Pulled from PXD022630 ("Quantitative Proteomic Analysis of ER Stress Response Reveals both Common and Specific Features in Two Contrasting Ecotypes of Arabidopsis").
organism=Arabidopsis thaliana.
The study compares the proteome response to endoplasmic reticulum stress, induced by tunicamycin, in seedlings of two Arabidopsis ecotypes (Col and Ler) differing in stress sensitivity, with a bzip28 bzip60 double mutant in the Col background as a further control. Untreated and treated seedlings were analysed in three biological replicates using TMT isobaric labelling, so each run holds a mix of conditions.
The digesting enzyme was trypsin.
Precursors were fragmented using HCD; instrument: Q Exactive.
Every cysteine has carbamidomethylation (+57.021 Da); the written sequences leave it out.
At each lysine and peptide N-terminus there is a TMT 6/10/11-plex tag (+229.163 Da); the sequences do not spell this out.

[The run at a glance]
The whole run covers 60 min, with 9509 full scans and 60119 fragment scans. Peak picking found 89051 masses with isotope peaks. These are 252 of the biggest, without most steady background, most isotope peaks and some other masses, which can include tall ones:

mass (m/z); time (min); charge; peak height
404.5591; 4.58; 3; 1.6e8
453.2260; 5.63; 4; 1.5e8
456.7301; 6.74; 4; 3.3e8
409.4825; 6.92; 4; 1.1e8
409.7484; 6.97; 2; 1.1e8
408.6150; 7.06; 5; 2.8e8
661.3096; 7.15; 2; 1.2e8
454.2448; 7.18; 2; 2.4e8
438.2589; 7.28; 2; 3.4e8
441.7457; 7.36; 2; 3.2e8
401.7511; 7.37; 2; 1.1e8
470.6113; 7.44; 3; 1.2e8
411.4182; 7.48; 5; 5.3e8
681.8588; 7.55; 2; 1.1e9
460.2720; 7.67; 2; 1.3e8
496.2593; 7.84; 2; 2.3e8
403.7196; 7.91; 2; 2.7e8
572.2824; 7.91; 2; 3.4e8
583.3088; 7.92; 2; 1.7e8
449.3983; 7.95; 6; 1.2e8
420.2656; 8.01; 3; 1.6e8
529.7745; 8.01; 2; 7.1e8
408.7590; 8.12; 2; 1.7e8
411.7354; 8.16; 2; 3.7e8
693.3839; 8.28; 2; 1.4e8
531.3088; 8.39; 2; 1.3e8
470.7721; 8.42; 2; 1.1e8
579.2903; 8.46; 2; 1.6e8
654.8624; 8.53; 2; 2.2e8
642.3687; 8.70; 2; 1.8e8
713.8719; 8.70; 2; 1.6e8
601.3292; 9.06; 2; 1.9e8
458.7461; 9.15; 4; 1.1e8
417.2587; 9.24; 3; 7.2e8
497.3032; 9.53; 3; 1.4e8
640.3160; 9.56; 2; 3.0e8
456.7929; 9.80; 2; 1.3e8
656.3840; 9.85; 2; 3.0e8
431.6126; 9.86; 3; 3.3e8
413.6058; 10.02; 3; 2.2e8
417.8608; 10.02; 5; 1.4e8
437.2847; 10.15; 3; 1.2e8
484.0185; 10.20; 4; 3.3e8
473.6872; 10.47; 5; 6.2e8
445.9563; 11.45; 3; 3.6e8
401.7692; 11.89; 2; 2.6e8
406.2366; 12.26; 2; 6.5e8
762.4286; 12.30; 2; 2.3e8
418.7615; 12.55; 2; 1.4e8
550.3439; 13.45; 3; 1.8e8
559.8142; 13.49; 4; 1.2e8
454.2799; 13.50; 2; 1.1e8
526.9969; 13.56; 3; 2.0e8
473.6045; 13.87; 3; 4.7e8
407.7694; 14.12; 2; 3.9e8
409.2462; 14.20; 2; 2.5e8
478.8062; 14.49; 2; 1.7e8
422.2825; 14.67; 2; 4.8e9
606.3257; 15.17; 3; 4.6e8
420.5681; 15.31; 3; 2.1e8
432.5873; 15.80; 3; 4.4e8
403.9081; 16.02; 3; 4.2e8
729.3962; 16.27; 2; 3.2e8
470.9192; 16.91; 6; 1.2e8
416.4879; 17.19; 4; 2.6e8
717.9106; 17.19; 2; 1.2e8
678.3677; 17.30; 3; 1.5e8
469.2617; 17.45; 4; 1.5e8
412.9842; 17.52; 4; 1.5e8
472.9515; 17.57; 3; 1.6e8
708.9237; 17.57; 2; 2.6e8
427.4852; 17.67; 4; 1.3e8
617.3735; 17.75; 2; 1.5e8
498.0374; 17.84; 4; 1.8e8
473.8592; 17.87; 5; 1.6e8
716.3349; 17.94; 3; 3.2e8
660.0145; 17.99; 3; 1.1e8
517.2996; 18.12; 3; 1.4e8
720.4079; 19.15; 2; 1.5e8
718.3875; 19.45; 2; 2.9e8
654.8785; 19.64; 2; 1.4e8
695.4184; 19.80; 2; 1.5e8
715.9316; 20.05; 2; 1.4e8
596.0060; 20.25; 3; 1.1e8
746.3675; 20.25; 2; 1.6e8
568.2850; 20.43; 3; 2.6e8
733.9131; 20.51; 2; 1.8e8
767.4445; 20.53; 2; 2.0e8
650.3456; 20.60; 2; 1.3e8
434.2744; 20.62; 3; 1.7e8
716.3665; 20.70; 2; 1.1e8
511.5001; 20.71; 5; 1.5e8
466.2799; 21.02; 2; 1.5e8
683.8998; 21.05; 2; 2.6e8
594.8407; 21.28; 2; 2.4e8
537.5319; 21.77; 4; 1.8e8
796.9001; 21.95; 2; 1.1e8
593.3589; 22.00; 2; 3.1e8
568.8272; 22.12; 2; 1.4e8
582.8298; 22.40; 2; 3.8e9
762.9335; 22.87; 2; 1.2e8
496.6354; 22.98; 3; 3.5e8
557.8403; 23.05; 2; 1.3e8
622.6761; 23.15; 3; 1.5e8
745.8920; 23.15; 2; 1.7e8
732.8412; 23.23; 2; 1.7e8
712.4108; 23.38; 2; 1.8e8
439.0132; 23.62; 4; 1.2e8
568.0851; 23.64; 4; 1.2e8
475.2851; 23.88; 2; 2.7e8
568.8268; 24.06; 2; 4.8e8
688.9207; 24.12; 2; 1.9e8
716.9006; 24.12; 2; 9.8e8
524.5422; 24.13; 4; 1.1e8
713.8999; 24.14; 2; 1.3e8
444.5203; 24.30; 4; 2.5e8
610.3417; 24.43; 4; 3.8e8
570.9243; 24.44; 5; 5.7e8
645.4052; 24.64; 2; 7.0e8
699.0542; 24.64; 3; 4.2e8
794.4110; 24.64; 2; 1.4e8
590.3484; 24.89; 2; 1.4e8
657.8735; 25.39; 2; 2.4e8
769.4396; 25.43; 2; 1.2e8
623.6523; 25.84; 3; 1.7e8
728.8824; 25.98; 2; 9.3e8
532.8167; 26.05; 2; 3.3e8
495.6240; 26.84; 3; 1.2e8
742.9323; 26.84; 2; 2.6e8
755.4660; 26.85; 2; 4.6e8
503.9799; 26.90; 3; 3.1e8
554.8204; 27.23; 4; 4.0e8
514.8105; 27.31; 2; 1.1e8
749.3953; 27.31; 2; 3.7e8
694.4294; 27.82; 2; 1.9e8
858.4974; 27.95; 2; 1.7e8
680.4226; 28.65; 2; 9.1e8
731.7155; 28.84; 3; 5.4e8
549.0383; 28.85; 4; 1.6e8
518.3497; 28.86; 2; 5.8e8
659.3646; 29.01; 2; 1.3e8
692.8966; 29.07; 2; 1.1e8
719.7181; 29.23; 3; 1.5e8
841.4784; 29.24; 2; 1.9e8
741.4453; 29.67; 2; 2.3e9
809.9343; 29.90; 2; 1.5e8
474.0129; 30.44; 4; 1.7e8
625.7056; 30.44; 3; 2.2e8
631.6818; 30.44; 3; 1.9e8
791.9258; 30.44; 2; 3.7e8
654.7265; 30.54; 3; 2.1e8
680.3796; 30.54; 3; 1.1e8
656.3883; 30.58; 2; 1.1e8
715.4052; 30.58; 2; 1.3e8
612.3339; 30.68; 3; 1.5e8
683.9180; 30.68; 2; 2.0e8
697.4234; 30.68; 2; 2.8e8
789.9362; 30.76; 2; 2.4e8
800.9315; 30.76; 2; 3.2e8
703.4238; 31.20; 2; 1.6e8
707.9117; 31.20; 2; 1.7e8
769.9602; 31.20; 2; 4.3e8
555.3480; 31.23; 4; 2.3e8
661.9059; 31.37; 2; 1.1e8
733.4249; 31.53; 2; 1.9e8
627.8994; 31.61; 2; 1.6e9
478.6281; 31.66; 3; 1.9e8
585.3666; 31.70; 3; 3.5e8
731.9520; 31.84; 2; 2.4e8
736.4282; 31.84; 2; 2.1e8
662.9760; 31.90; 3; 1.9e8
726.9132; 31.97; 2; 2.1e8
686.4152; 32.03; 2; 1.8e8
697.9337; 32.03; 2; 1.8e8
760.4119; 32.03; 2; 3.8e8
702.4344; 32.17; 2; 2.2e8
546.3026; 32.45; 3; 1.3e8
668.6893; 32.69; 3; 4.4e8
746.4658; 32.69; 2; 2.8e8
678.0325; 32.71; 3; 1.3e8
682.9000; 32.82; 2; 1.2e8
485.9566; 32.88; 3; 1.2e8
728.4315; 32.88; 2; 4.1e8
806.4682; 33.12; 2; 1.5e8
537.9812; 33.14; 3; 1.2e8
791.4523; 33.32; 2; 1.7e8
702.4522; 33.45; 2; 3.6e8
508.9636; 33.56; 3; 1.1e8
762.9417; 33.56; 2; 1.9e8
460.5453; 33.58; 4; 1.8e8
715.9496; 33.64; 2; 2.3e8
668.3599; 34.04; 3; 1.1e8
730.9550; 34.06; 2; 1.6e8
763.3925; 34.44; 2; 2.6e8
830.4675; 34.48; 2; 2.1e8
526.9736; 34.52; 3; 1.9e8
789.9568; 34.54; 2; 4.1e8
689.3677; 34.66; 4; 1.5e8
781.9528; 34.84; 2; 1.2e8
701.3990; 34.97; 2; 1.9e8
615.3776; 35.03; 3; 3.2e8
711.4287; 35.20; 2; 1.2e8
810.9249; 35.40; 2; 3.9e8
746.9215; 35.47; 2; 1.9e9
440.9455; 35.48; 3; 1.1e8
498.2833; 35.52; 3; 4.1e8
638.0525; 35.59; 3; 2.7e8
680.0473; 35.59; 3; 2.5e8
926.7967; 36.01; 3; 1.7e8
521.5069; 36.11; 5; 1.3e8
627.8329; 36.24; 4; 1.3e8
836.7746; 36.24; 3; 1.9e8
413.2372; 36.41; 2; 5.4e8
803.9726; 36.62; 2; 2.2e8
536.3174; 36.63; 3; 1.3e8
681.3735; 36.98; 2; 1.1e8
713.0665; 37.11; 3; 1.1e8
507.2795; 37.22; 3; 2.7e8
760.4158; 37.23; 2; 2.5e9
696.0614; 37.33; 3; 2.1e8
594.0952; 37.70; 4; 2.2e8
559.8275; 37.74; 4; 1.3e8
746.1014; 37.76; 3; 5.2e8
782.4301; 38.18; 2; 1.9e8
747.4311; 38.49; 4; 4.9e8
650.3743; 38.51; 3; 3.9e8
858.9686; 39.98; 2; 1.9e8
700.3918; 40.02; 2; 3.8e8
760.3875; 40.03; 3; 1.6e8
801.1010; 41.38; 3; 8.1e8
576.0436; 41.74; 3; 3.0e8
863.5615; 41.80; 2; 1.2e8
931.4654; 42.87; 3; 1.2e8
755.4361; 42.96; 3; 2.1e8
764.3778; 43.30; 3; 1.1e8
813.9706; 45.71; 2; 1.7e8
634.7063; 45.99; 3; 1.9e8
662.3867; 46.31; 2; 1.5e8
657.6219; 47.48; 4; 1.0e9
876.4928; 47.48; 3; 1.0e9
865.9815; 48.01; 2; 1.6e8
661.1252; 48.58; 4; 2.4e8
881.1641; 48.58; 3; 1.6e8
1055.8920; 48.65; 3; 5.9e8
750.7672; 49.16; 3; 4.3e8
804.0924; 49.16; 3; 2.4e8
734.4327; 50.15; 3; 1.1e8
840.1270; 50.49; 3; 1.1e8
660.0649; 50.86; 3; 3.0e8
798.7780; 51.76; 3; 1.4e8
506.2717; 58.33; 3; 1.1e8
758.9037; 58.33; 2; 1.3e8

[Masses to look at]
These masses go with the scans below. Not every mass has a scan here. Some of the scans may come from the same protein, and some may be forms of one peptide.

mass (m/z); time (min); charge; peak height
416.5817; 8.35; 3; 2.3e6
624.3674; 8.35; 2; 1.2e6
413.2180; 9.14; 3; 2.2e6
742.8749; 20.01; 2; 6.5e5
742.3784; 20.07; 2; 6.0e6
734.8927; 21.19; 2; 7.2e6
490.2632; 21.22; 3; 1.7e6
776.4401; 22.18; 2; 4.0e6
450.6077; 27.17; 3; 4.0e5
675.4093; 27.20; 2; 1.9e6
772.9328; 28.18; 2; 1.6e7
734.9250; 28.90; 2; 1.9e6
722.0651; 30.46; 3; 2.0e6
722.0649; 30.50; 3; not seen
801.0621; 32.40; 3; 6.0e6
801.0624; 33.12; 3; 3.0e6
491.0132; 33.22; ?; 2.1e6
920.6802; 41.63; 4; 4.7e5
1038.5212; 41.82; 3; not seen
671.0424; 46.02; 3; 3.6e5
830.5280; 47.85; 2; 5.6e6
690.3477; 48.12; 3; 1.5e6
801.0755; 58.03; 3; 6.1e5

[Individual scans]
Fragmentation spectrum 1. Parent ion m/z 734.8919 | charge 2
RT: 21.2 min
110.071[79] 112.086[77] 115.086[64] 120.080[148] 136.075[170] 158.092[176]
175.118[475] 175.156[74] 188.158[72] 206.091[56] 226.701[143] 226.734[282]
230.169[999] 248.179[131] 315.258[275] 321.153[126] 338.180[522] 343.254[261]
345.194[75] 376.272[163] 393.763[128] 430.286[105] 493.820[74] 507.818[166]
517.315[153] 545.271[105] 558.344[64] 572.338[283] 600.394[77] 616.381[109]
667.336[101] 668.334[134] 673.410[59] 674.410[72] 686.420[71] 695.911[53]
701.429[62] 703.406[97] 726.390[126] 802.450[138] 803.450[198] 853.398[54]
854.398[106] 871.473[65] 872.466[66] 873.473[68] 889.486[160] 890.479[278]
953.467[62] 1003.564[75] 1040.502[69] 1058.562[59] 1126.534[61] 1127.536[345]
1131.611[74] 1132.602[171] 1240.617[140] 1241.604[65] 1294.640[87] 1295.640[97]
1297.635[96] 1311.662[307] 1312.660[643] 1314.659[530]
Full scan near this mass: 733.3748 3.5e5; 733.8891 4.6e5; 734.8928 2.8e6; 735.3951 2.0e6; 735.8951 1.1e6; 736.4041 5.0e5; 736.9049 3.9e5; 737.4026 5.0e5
Candidate: LSSVGESIEYR (prob. 0.99)
Peak identities: [(112.086, "imm R-17"), (136.075, "imm Y"), (158.092, "y1-17"), (175.118, "y1"), (230.169, "whole tag"), (315.258, "a1"), (321.153, "y2-17"), (338.180, "y2"), (343.254, "b1"), (430.286, "b2"), (517.315, "b3"), (616.381, "b4"), (667.336, "y5"), (673.410, "b5"), (726.390, "prec-17^2"), (802.450, "b6"), (853.398, "y7"), (871.473, "b7-18"), (872.466, "b7-18 M+1"), (873.473, "b7-18 M+2"), (889.486, "b7"), (1126.534, "y10"), (1131.611, "b9"), (1294.640, "b10"), (1295.640, "b10 M+1")]

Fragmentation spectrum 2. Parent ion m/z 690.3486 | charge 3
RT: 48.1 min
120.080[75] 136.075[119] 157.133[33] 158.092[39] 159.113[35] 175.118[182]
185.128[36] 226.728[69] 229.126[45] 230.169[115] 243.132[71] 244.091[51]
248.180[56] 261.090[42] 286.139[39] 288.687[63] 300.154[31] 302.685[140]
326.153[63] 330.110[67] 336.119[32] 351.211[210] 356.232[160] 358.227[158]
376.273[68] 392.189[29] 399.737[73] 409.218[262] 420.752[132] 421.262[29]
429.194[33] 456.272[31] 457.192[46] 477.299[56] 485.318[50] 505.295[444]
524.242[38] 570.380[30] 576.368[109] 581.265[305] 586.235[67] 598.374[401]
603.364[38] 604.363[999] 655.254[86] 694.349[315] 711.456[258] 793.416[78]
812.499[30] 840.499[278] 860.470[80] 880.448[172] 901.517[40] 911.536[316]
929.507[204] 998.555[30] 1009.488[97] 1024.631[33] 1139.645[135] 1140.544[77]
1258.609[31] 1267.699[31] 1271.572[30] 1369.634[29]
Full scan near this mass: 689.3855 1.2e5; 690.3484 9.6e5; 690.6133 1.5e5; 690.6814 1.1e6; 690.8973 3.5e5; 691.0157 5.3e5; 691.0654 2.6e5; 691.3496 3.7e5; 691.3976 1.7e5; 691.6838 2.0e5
Candidate: QFVPPMMESVLGDYAR (prob. 0.99)
Peak identities: [(120.080, "imm F"), (136.075, "imm Y"), (158.092, "y1-17"), (175.118, "y1"), (229.126, "y2-17"), (230.169, "whole tag"), (261.090, "internal ME"), (286.139, "internal LGD"), (326.153, "internal PPM"), (336.119, "internal GDY"), (358.227, "b1"), (392.189, "y3-17"), (409.218, "y3"), (457.192, "internal PPMM"), (477.299, "a2"), (505.295, "b2"), (524.242, "y4"), (576.368, "a3"), (581.265, "y5"), (586.235, "internal PPMME"), (604.363, "b3"), (694.349, "y6"), (793.416, "y7"), (880.448, "y8"), (901.517, "a6"), (929.507, "b6"), (1009.488, "y9"), (1258.609, "b9-18"), (1271.572, "y11")]

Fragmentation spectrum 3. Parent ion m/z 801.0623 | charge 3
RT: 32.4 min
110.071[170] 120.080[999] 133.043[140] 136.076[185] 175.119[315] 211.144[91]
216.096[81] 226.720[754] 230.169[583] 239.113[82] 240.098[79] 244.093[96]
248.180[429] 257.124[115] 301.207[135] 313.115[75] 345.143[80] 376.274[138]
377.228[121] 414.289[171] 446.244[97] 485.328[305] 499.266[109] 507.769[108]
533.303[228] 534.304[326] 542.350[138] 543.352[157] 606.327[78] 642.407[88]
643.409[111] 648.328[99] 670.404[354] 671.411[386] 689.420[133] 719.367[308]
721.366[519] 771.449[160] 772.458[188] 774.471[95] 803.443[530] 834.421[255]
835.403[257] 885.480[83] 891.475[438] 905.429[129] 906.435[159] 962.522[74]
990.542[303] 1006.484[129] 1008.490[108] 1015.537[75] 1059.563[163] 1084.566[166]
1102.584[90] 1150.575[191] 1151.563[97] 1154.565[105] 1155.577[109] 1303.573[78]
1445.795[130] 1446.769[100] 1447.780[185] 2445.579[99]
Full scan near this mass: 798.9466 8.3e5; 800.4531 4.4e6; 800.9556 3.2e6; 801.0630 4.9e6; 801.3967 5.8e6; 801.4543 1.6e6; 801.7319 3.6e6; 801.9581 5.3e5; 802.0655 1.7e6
Candidate: ALAGQTNESFFTAN[Deamidated]ADALSSR (prob. 0.99)
Peak identities: [(120.080, "imm F"), (175.119, "y1"), (230.169, "whole tag"), (257.124, "internal AGQ"), (301.207, "b1"), (345.143, "internal TNE"), (414.289, "b2"), (485.328, "b3"), (533.303, "y5"), (542.350, "b4"), (642.407, "a5"), (648.328, "y6"), (670.404, "b5"), (719.367, "y7"), (771.449, "b6"), (905.429, "y9"), (1006.484, "y10")]

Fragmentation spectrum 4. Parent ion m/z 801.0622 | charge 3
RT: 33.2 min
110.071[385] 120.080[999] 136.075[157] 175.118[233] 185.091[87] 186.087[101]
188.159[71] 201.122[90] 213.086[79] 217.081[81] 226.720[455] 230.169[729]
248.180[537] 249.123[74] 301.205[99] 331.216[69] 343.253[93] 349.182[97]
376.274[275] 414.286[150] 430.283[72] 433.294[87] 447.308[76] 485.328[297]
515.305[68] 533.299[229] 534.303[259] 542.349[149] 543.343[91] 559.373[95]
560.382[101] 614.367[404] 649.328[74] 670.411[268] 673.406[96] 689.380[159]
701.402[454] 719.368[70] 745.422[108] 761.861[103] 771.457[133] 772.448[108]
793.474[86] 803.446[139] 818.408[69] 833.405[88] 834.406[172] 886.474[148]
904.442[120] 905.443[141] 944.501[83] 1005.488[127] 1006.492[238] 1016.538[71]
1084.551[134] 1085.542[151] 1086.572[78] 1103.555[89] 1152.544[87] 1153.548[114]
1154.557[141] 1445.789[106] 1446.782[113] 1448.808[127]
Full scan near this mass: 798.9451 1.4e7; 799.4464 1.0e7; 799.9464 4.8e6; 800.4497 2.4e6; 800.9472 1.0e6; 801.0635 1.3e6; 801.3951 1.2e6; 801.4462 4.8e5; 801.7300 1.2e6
The same precursor as scan 3. A modification may sit on another residue here, which would move the fragments between the two sites. The peaks in common include scan 3's b2, b3, b4, b5, b6, y1, y5 and y7.
Candidate: ALAGQTN[Deamidated]ESFFTANADALSSR (prob. 0.98)
Peak identities: [(120.080, "imm F"), (175.118, "y1"), (230.169, "whole tag"), (301.205, "b1"), (349.182, "y3"), (414.286, "b2"), (485.328, "b3"), (515.305, "y5-18"), (533.299, "y5"), (542.349, "b4"), (543.343, "b4 M+1"), (670.411, "b5"), (719.368, "y7"), (771.457, "b6"), (772.448, "b6 M+1"), (833.405, "y8"), (886.474, "b7"), (904.442, "y9"), (1005.488, "y10"), (1084.551, "b9-18"), (1085.542, "b9-17"), (1152.544, "y11"), (1153.548, "y11 M+1"), (1154.557, "y11 M+2")]

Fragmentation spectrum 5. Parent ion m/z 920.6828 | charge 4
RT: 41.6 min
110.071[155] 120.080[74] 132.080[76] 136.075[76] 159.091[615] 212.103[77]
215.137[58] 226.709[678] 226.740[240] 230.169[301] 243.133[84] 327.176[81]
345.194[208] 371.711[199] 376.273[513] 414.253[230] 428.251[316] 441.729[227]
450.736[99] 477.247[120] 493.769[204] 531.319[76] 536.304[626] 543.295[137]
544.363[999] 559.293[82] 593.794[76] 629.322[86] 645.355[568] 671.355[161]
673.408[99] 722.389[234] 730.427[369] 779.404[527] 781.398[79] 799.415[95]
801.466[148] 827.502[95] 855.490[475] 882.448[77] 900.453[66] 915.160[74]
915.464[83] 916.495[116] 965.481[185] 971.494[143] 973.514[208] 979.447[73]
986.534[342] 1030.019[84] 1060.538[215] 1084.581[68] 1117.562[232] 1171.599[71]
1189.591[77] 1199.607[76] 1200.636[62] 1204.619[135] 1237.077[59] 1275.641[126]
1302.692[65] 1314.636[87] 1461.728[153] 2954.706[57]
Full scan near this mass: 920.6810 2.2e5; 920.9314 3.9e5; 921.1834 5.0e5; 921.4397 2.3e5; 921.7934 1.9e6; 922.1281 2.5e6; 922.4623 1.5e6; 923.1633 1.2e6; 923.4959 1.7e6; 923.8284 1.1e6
Candidate: none found

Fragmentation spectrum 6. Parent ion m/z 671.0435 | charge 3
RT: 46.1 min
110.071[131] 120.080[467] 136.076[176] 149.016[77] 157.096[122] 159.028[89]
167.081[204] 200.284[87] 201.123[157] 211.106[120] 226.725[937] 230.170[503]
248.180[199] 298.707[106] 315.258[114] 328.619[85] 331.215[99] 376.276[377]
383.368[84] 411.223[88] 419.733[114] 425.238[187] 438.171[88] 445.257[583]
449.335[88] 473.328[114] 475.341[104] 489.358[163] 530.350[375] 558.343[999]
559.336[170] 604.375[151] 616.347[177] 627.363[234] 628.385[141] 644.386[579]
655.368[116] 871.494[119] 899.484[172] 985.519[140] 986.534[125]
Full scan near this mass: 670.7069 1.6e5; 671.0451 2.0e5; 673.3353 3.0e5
Candidate: no reliable match

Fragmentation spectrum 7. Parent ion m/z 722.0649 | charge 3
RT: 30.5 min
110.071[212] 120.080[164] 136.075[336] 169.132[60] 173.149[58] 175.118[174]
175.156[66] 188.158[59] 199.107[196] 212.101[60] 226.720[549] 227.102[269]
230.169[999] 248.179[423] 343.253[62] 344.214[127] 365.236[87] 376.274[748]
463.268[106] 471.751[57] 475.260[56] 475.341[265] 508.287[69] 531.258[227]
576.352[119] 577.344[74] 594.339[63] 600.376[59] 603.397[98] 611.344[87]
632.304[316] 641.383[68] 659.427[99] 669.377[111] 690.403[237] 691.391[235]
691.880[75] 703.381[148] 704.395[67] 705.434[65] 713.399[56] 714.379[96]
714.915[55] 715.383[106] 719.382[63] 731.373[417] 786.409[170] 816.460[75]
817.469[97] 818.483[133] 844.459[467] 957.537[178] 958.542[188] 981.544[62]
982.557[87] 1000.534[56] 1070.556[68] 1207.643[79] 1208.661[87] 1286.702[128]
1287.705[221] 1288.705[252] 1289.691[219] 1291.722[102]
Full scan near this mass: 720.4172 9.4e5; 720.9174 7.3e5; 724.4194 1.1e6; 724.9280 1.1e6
Candidate: EGDTVLLPEYGGTQVK (prob. 0.99)
Peak identities: [(136.075, "imm Y"), (230.169, "whole tag"), (344.214, "y4-17^2"), (376.274, "y1"), (475.341, "y2"), (531.258, "b3"), (603.397, "y3"), (632.304, "b4"), (703.381, "a5"), (704.395, "a5 M+1"), (731.373, "b5"), (816.460, "a6"), (817.469, "y13^2"), (818.483, "y6"), (844.459, "b6"), (957.537, "b7"), (958.542, "b7 M+1"), (981.544, "y7"), (1207.643, "y9"), (1208.661, "y9 M+1")]

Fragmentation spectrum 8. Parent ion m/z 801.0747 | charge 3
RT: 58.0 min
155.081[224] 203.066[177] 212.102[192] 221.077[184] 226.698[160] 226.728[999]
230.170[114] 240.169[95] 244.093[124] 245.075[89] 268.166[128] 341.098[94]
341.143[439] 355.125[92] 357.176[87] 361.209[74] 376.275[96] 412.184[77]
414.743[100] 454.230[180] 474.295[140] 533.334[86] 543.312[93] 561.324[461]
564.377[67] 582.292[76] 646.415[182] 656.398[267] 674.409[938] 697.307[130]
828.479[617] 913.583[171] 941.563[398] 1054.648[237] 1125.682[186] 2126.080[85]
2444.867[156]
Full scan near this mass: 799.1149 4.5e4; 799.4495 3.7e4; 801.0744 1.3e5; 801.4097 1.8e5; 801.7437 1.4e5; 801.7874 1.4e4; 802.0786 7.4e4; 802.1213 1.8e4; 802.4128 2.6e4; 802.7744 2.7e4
Candidate: MLSIPGLIAPNEIQDEMVDS (prob. 0.90)
Peak identities: [(155.081, "internal PG"), (203.066, "y2-18"), (212.102, "internal PN"), (221.077, "y2"), (230.170, "whole tag"), (244.093, "internal NE"), (245.075, "internal DE"), (268.166, "internal IPG"), (341.143, "internal PNE"), (357.176, "internal NEI"), (361.209, "b1"), (412.184, "internal APNE"), (454.230, "internal PNEI"), (474.295, "b2"), (533.334, "a3"), (543.312, "b3-18"), (561.324, "b3"), (582.292, "internal PNEIQ"), (646.415, "a4"), (656.398, "b4-18"), (674.409, "b4"), (697.307, "internal PNEIQD"), (828.479, "b6"), (941.563, "b7"), (1054.648, "b8"), (1125.682, "b9")]

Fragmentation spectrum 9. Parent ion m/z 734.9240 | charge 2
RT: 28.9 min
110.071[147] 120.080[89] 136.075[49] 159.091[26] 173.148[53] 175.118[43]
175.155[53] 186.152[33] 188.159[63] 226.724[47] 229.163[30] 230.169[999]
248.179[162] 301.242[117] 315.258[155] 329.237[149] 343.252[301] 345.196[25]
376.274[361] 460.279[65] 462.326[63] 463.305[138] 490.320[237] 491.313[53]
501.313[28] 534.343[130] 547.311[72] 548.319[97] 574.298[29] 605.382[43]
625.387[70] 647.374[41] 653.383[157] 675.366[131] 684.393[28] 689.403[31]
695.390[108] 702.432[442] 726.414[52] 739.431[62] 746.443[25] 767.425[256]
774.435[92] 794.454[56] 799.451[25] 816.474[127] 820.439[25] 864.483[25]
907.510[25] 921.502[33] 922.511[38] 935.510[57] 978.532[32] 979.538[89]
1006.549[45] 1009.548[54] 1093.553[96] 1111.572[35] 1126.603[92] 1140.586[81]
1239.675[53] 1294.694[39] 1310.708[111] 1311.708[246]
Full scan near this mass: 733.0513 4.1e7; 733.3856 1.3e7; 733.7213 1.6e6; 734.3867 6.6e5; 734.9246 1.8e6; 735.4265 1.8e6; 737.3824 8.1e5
Candidate: LFYNPAASK (prob. 0.90)
Peak identities: [(120.080, "imm F"), (136.075, "imm Y"), (230.169, "whole tag"), (315.258, "a1"), (343.252, "b1"), (376.274, "y1"), (462.326, "a2"), (463.305, "y2"), (490.320, "b2"), (534.343, "y3"), (605.382, "y4"), (625.387, "a3"), (653.383, "b3"), (702.432, "y5"), (726.414, "prec-17^2"), (739.431, "a4"), (767.425, "b4"), (799.451, "y6-17"), (816.474, "y6"), (864.483, "b5"), (907.510, "a6"), (935.510, "b6"), (979.538, "y7"), (1006.549, "b7"), (1126.603, "y8")]
Probable co-eluting peptide: VMSQVFGDK (2+, m/z 734.91): b2 460.279, b3 547.311, y3 548.319, b4 675.366, y4 695.390, b5 774.435, y5 794.454, b6 921.502, y6 922.511, b7 978.532, y7 1009.548, b8 1093.553, y8 1140.586

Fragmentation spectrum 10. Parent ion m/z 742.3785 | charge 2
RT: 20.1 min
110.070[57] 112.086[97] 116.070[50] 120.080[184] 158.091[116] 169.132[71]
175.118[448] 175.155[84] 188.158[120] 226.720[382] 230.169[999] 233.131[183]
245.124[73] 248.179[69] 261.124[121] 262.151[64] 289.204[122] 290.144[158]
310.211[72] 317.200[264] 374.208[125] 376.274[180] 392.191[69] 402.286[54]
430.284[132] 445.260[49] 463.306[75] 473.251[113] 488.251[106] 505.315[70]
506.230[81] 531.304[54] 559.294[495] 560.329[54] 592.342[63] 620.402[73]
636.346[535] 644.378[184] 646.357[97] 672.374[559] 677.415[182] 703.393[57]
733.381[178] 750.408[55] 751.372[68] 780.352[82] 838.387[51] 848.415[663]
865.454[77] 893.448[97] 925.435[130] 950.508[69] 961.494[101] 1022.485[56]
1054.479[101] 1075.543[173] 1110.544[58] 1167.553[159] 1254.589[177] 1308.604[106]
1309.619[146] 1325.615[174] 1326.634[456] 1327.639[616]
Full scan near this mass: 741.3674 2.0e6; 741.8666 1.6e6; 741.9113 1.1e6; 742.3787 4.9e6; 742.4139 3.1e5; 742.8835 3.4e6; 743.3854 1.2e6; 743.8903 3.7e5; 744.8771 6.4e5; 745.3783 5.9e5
Candidate: SLESSDLNFSR (prob. 0.99)
Peak identities: [(112.086, "imm R-17"), (120.080, "imm F"), (158.091, "y1-17"), (175.118, "y1"), (230.169, "whole tag"), (245.124, "y2-17"), (262.151, "y2"), (289.204, "a1"), (317.200, "b1"), (392.191, "y3-17"), (402.286, "a2"), (430.284, "b2"), (506.230, "y4-17"), (636.346, "y5"), (646.357, "b4"), (733.381, "b5"), (751.372, "y6"), (838.387, "y7"), (848.415, "b6"), (925.435, "y8"), (961.494, "b7"), (1054.479, "y9"), (1075.543, "b8"), (1167.553, "y10"), (1309.619, "b10")]
Probable co-eluting peptide: NEFCLESK (2+, m/z 742.89): y1 376.274, y2 463.306, b2 473.251, y3 592.342, b4 780.352, y5 865.454, b6 1022.485

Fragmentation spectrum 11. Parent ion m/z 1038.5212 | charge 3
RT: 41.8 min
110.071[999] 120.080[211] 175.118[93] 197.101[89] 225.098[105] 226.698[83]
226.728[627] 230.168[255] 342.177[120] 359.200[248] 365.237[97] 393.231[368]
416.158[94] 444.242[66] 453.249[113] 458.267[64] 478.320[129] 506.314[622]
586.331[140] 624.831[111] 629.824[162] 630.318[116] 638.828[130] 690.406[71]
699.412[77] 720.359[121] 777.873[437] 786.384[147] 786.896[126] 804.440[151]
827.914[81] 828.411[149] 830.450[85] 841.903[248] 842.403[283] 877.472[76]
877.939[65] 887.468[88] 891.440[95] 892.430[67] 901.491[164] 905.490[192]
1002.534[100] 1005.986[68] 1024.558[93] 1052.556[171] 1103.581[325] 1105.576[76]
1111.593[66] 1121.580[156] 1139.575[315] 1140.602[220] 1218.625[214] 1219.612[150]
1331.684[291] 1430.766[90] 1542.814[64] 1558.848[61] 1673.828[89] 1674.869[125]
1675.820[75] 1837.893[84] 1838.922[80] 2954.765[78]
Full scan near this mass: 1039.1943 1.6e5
Candidate: YIPSNTFSHYDQVLDTTAMLGAVPSR picked at isotope +1 (prob. 0.98)
Peak identities: [(110.071, "imm H"), (120.080, "imm F"), (175.118, "y1"), (197.101, "internal SH-28"), (225.098, "internal SH"), (230.168, "whole tag"), (342.177, "y3-17"), (359.200, "y3"), (365.237, "a1"), (393.231, "b1"), (416.158, "internal HYD"), (458.267, "y4"), (478.320, "a2"), (506.314, "b2"), (586.331, "y6"), (629.824, "b9-18^2"), (630.318, "b9-17^2"), (638.828, "b9^2"), (690.406, "b4"), (699.412, "y7"), (720.359, "b10^2"), (777.873, "b11^2"), (804.440, "b5"), (828.411, "y16-18^2"), (830.450, "y8"), (841.903, "b12^2"), (842.403, "b12^2 M+1"), (887.468, "b6-18"), (891.440, "b13^2"), (901.491, "y9"), (905.490, "b6"), (1002.534, "y10"), (1024.558, "a7"), (1052.556, "b7"), (1103.581, "y11"), (1111.593, "a8"), (1121.580, "b8-18"), (1139.575, "b8"), (1218.625, "y12"), (1219.612, "y12 M+1"), (1331.684, "y13"), (1430.766, "y14"), (1558.848, "y15"), (1673.828, "y16")]

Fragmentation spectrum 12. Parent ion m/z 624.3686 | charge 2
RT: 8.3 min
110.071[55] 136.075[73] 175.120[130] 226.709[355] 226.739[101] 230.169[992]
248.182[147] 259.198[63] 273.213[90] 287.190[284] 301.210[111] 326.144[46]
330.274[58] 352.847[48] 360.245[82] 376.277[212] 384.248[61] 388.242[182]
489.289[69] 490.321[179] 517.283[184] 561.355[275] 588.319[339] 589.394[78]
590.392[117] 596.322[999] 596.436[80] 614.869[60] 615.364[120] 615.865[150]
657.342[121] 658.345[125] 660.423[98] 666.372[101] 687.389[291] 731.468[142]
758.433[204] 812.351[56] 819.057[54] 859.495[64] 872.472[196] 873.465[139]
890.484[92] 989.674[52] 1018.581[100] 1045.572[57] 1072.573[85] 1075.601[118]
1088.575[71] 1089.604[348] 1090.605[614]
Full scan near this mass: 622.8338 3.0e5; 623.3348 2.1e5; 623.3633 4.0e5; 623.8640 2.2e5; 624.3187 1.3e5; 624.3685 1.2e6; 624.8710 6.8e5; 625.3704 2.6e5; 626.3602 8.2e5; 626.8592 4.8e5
Candidate: GTEAVANK (prob. 0.99)
Peak identities: [(230.169, "whole tag"), (259.198, "a1"), (287.190, "b1"), (360.245, "a2"), (376.277, "y1"), (388.242, "b2"), (489.289, "a3"), (490.321, "y2"), (517.283, "b3"), (561.355, "y3"), (588.319, "b4"), (615.364, "prec-18^2"), (615.865, "prec-17^2"), (660.423, "y4"), (687.389, "b5"), (731.468, "y5"), (758.433, "b6"), (872.472, "b7"), (873.465, "b7 M+1")]

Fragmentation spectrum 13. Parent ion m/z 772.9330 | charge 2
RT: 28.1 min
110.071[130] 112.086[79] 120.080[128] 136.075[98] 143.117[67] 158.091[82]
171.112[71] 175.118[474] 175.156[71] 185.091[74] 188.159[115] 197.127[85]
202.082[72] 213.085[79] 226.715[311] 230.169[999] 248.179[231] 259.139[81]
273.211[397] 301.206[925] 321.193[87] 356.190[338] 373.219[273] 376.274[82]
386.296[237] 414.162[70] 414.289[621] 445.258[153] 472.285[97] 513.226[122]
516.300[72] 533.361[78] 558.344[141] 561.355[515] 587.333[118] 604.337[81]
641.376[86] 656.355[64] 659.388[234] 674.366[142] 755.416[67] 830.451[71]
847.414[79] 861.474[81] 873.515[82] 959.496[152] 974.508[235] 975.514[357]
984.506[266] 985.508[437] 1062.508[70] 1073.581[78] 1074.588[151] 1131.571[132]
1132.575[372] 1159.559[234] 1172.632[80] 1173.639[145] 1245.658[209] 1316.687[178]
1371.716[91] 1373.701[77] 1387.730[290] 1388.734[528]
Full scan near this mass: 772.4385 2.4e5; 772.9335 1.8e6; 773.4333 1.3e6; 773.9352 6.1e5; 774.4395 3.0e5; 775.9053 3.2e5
Candidate: AIFPDSNVVPTR (prob. 0.99)
Peak identities: [(112.086, "imm R-17"), (120.080, "imm F"), (158.091, "y1-17"), (175.118, "y1"), (185.091, "internal PD-28"), (197.127, "internal VP"), (202.082, "internal SN"), (213.085, "internal PD"), (230.169, "whole tag"), (259.139, "y2-17"), (273.211, "a1"), (301.206, "b1"), (356.190, "y3-17"), (373.219, "y3"), (386.296, "a2"), (414.162, "internal PDSN"), (414.289, "b2"), (472.285, "y4"), (513.226, "internal PDSNV"), (533.361, "a3"), (561.355, "b3"), (755.416, "b5-18"), (974.508, "b7"), (984.506, "y9"), (1073.581, "b8"), (1131.571, "y10"), (1172.632, "b9")]

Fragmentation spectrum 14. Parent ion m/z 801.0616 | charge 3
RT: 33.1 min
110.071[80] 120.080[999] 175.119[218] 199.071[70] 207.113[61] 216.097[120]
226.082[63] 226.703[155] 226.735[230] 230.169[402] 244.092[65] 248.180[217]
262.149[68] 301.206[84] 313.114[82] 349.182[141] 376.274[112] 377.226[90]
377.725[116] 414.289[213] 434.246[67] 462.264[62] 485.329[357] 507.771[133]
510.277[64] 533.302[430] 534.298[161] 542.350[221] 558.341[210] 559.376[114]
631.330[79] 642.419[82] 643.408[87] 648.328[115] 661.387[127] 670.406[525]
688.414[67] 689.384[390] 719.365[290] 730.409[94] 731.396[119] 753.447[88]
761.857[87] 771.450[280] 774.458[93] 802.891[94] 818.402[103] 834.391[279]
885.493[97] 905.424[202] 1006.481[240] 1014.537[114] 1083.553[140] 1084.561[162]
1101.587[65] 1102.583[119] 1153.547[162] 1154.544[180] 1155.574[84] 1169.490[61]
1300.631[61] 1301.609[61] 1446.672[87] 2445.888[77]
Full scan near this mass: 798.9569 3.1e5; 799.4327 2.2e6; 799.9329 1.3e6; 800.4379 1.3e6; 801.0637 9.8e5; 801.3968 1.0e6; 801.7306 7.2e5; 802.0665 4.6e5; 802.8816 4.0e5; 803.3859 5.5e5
Same precursor as scan 4 and at about the same time. A modification may sit on another residue here, which would move the fragments between the two sites. Recurring here: that scan's b3, b4, b5, b6, y1, y3, y5 and y7.
Candidate: ALAGQTNESFFTAN[Deamidated]ADALSSR (prob. 0.99)
Peak identities: [(120.080, "imm F"), (175.119, "y1"), (216.097, "internal TN"), (226.082, "internal NE-18"), (230.169, "whole tag"), (244.092, "internal NE"), (262.149, "y2"), (301.206, "b1"), (349.182, "y3"), (414.289, "b2"), (462.264, "y4"), (485.329, "b3"), (533.302, "y5"), (534.298, "y5 M+1"), (542.350, "b4"), (642.419, "a5"), (648.328, "y6"), (670.406, "b5"), (719.365, "y7"), (753.447, "b6-18"), (771.450, "b6"), (834.391, "y8"), (885.493, "b7"), (905.424, "y9"), (1006.481, "y10"), (1014.537, "b8"), (1083.553, "b9-18"), (1084.561, "b9-17"), (1101.587, "b9"), (1153.547, "y11"), (1154.544, "y11 M+1"), (1300.631, "y12")]

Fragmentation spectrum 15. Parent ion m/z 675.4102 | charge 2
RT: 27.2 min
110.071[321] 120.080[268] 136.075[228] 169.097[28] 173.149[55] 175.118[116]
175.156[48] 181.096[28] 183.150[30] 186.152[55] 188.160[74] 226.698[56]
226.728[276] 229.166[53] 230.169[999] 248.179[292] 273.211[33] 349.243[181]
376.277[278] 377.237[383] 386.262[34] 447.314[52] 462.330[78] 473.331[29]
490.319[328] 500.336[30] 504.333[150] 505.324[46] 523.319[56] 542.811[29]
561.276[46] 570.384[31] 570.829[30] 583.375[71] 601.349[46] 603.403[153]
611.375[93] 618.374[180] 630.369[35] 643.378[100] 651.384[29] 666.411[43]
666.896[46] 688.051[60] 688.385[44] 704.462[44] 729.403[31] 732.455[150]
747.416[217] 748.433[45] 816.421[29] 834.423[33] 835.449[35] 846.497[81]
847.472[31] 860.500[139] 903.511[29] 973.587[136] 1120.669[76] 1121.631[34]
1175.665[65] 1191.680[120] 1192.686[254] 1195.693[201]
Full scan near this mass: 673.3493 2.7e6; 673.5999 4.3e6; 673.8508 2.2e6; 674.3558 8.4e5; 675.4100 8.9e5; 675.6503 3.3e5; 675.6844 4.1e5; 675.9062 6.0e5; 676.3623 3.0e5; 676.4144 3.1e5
Candidate: FLIENGAK (prob. 0.99)
Peak identities: [(120.080, "imm F"), (230.169, "whole tag"), (349.243, "a1"), (376.277, "y1"), (377.237, "b1"), (447.314, "y2"), (462.330, "a2"), (490.319, "b2"), (504.333, "y3"), (601.349, "y4-17"), (603.403, "b3"), (618.374, "y4"), (666.411, "prec-18^2"), (666.896, "prec-17^2"), (704.462, "a4"), (729.403, "y5-18"), (732.455, "b4"), (747.416, "y5"), (846.497, "b5"), (860.500, "y6"), (903.511, "b6"), (973.587, "y7")]

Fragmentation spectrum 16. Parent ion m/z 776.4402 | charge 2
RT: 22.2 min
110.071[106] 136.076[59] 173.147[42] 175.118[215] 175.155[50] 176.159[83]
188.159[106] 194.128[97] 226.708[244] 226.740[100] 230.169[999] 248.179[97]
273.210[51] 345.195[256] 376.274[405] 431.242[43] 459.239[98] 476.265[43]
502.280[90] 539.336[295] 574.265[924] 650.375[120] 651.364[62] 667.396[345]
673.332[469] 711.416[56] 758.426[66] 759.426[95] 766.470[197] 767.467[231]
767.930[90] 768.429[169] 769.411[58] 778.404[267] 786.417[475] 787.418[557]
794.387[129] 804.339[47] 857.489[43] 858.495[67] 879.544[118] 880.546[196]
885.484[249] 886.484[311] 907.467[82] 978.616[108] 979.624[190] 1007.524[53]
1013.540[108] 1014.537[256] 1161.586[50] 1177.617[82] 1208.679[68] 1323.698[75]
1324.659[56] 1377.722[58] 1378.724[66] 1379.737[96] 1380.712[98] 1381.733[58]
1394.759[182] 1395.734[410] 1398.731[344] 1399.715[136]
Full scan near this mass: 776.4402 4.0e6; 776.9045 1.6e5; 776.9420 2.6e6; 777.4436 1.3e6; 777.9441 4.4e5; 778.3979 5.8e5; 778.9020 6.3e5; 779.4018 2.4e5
Candidate: DNDVLVQYK (prob. 0.99)
Peak identities: [(136.076, "imm Y"), (230.169, "whole tag"), (345.195, "b1"), (376.274, "y1"), (431.242, "a2"), (459.239, "b2"), (539.336, "y2"), (574.265, "b3"), (650.375, "y3-17"), (667.396, "y3"), (673.332, "b4"), (758.426, "a5"), (766.470, "y4"), (767.930, "prec-17^2"), (786.417, "b5"), (857.489, "a6"), (879.544, "y5"), (885.484, "b6"), (978.616, "y6"), (1013.540, "b7")]

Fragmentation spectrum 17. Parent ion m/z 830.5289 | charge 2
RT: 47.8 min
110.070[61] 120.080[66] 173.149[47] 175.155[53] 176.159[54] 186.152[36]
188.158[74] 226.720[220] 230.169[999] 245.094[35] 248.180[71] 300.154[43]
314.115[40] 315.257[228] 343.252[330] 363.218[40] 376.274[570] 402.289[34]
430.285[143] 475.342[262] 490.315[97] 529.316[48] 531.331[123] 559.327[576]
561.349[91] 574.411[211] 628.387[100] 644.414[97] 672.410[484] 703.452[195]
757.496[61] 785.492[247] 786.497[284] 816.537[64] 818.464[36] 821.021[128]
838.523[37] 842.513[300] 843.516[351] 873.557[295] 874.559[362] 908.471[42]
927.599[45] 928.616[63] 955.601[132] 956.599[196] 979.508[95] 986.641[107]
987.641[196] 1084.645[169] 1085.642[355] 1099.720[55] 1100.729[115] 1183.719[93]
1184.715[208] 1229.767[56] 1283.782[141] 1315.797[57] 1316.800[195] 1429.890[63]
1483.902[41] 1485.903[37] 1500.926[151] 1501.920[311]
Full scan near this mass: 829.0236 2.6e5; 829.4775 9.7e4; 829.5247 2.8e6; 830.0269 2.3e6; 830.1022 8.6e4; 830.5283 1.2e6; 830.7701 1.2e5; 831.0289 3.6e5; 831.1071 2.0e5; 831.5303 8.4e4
Candidate: LSELLGIEVVK picked at isotope +2 (prob. 0.99)
Peak identities: [(230.169, "whole tag"), (300.154, "internal GIE"), (315.257, "a1"), (343.252, "b1"), (376.274, "y1"), (402.289, "a2"), (430.285, "b2"), (475.342, "y2"), (531.331, "a3"), (559.327, "b3"), (574.411, "y3"), (644.414, "a4"), (672.410, "b4"), (703.452, "y4"), (757.496, "a5"), (785.492, "b5"), (786.497, "b5 M+1"), (816.537, "y5"), (842.513, "b6"), (843.516, "b6 M+1"), (873.557, "y6"), (874.559, "y6 M+1"), (927.599, "a7"), (928.616, "a7 M+1"), (955.601, "b7"), (956.599, "b7 M+1"), (986.641, "y7"), (987.641, "y7 M+1"), (1084.645, "b8"), (1085.642, "b8 M+1"), (1099.720, "y8"), (1100.729, "y8 M+1"), (1183.719, "b9"), (1184.715, "b9 M+1"), (1315.797, "y10"), (1316.800, "y10 M+1")]

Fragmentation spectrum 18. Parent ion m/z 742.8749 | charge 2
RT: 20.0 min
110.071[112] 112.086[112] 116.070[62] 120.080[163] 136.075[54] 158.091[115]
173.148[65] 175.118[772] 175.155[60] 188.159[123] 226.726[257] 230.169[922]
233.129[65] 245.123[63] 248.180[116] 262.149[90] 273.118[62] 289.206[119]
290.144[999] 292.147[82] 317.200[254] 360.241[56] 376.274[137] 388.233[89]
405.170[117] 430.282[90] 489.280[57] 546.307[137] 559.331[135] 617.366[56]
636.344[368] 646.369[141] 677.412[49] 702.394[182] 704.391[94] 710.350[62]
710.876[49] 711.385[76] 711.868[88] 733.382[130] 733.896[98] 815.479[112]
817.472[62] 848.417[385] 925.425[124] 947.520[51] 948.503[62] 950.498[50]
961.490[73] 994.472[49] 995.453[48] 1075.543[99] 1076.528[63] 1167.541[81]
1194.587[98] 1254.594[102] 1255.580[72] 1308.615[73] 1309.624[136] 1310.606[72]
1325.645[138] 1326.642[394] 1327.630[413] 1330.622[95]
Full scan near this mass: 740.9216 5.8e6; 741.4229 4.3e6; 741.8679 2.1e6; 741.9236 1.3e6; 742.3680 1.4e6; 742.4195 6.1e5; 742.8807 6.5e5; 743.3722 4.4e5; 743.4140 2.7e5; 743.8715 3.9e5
Candidate: SLESSDLNFSR picked at isotope +1 (prob. 0.90)
Peak identities: [(112.086, "imm R-17"), (120.080, "imm F"), (158.091, "y1-17"), (175.118, "y1"), (230.169, "whole tag"), (245.123, "y2-17"), (262.149, "y2"), (289.206, "a1"), (317.200, "b1"), (430.282, "b2"), (559.331, "b3"), (636.344, "y5"), (646.369, "b4"), (733.382, "b5"), (848.417, "b6"), (925.425, "y8"), (961.490, "b7"), (1075.543, "b8"), (1167.541, "y10"), (1309.624, "b10"), (1310.606, "b10 M+1")]

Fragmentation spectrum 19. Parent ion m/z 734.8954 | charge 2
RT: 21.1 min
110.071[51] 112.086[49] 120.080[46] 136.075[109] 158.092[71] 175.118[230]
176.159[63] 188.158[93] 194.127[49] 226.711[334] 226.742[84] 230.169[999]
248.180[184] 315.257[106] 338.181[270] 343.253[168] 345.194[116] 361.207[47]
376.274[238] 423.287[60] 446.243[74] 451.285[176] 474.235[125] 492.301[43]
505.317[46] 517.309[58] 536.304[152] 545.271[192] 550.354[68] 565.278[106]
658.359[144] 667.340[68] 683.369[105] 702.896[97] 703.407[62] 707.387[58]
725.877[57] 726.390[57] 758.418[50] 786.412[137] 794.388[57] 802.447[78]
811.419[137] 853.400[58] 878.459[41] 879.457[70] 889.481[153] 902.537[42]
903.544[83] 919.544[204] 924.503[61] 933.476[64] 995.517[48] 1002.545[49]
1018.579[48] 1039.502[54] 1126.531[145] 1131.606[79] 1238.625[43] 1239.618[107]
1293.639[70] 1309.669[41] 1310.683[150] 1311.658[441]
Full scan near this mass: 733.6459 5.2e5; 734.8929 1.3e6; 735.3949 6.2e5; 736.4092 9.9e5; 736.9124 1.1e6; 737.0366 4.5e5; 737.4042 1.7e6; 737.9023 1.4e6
Same precursor as scan 1 and at about the same time. Shared peaks include that scan's b6, b7, b9, y1, y2, y5, y7 and y10.
Candidate: LSSVGESIEYR (prob. 0.98)
Peak identities: [(112.086, "imm R-17"), (136.075, "imm Y"), (158.092, "y1-17"), (175.118, "y1"), (230.169, "whole tag"), (315.257, "a1"), (338.181, "y2"), (343.253, "b1"), (517.309, "b3"), (667.340, "y5"), (802.447, "b6"), (853.400, "y7"), (889.481, "b7"), (1039.502, "y9"), (1126.531, "y10"), (1131.606, "b9")]
Probable co-eluting peptide: DAELQFCK (2+, m/z 734.90): y1 376.274, y2 536.304, b3 545.271, b4 658.359, y3 683.369, b5 786.412, y4 811.419, y5 924.503, b6 933.476

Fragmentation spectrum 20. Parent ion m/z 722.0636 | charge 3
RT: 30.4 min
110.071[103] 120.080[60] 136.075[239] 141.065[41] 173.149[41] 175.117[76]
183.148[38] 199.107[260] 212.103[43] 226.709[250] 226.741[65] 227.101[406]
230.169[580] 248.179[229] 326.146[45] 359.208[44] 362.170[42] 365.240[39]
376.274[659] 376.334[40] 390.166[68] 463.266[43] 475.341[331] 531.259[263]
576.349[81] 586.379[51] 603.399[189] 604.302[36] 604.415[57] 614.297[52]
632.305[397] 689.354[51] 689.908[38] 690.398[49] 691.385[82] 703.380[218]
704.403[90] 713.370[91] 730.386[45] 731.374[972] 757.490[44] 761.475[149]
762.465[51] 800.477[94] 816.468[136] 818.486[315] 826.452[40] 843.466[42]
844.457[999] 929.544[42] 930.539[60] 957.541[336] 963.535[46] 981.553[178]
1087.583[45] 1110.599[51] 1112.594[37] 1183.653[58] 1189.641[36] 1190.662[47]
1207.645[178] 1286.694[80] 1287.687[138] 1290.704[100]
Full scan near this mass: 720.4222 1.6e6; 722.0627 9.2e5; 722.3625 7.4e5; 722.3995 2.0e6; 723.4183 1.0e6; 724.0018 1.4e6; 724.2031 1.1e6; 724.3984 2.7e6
Same precursor as scan 7 and at about the same time. Recurring here: scan 7's b6, b7, y1, y2, y3, y6, y7 and y9.
Candidate: EGDTVLLPEYGGTQVK (prob. 0.99)
Peak identities: [(136.075, "imm Y"), (199.107, "internal PE-28"), (227.101, "internal PE"), (230.169, "whole tag"), (359.208, "b1"), (376.274, "y1"), (390.166, "internal PEY"), (475.341, "y2"), (531.259, "b3"), (586.379, "y3-17"), (603.399, "y3"), (604.302, "a4"), (614.297, "b4-18"), (632.305, "b4"), (703.380, "a5"), (713.370, "b5-18"), (731.374, "b5"), (761.475, "y5"), (800.477, "y6-18"), (816.468, "a6"), (818.486, "y6"), (826.452, "b6-18"), (844.457, "b6"), (929.544, "a7"), (957.541, "b7"), (963.535, "y7-18"), (981.553, "y7"), (1110.599, "y8"), (1189.641, "y9-18"), (1190.662, "y9-18 M+1"), (1207.645, "y9")]

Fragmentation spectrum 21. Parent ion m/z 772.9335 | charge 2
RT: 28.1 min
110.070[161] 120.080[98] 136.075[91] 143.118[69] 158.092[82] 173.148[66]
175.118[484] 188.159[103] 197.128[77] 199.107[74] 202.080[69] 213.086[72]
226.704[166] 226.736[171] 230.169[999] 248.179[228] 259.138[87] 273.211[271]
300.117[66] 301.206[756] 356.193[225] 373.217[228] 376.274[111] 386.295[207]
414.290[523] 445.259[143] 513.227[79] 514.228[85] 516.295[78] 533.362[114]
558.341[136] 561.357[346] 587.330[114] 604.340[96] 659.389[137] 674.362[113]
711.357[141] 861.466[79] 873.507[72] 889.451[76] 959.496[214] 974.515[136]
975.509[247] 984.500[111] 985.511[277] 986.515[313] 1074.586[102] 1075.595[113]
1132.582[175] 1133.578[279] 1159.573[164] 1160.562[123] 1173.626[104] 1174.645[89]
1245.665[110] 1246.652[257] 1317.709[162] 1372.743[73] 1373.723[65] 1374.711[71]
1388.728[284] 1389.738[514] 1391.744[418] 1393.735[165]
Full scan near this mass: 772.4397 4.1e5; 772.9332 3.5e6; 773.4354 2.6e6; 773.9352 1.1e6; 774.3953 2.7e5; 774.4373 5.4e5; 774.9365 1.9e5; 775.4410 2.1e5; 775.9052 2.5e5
Same precursor as scan 13 and at about the same time. Shared peaks include that scan's b1, b2, b3, b7, y1, y3 and y9.
Candidate: AIFPDSNVVPTR (prob. 0.99)
Peak identities: [(120.080, "imm F"), (158.092, "y1-17"), (175.118, "y1"), (230.169, "whole tag"), (259.138, "y2-17"), (273.211, "a1"), (300.117, "internal PDS"), (301.206, "b1"), (356.193, "y3-17"), (373.217, "y3"), (386.295, "a2"), (414.290, "b2"), (513.227, "internal PDSNV"), (533.362, "a3"), (561.357, "b3"), (974.515, "b7"), (984.500, "y9")]

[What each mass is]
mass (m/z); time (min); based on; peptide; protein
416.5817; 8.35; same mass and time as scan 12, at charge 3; GTEAVANK; At1g56190
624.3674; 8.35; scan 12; GTEAVANK; At1g56190
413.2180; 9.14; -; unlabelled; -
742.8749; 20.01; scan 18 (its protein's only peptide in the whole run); SLESSDLNFSR picked at isotope +1; hypothetical protein (A0A7G2E065) (rests on one peptide)
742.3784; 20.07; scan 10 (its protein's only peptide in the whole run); SLESSDLNFSR; hypothetical protein (A0A7G2E065) (rests on one peptide)
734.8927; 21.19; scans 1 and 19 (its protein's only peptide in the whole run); LSSVGESIEYR; SRP14 (rests on one peptide)
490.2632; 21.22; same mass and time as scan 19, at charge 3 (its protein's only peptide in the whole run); LSSVGESIEYR; SRP14 (rests on one peptide)
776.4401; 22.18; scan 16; DNDVLVQYK; XPO1 (or a close relative)
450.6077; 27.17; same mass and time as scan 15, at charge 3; FLIENGAK; At1g56190
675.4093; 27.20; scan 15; FLIENGAK; At1g56190
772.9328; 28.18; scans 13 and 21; AIFPDSNVVPTR; PIFI
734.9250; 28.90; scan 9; LFYNPAASK; PIFI
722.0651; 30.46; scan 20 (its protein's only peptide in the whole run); EGDTVLLPEYGGTQVK; CPN10 (rests on one peptide)
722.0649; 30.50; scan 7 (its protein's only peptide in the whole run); EGDTVLLPEYGGTQVK; CPN10 (rests on one peptide)
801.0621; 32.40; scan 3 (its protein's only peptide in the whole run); ALAGQTNESFFTAN[Deamidated]ADALSSR; MS2 (rests on one peptide)
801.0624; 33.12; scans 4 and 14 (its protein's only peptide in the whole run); ALAGQTNESFFTAN[Deamidated]ADALSSR; MS2 (rests on one peptide)
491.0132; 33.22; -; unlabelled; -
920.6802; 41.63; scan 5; unlabelled; -
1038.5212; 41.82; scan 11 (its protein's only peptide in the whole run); YIPSNTFSHYDQVLDTTAMLGAVPSR picked at isotope +1; MS2 (rests on one peptide)
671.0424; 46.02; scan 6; unlabelled; -
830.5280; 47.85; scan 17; LSELLGIEVVK picked at isotope +2; At1g56190
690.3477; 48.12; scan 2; QFVPPMMESVLGDYAR; XPO1
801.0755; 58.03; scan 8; MLSIPGLIAPNEIQDEMVDS; XPO1

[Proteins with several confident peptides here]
- Scans 2, 8 and 16: 3 peptides of Protein EXPORTIN 1A (XPO1, Q9SMV6). These scans cover residues 450-458, 778-793 and 1056-1075 of its 1075 residues. 1 of the peptides could also come from a close relative.
- Scans 3, 4, 11 and 14: 2 peptides of 5-methyltetrahydropteroyltriglutamate--homocysteine methyltransferase 2 (MS2, Q9SRV5). These scans cover residues 56-81 and 367-387 of its 765 residues.
- Scans 9, 13 and 21: 2 peptides of Protein POST-ILLUMINATION CHLOROPHYLL FLUORESCENCE INCREASE, chloroplastic (PIFI, Q9LVZ5). These scans cover residues 95-103 and 206-217 of its 268 residues.
- Scans 12, 15 and 17: 3 peptides of Phosphoglycerate kinase 2, chloroplastic (At1g56190, P50318). These scans cover residues 123-130, 156-166 and 407-414 of its 478 residues.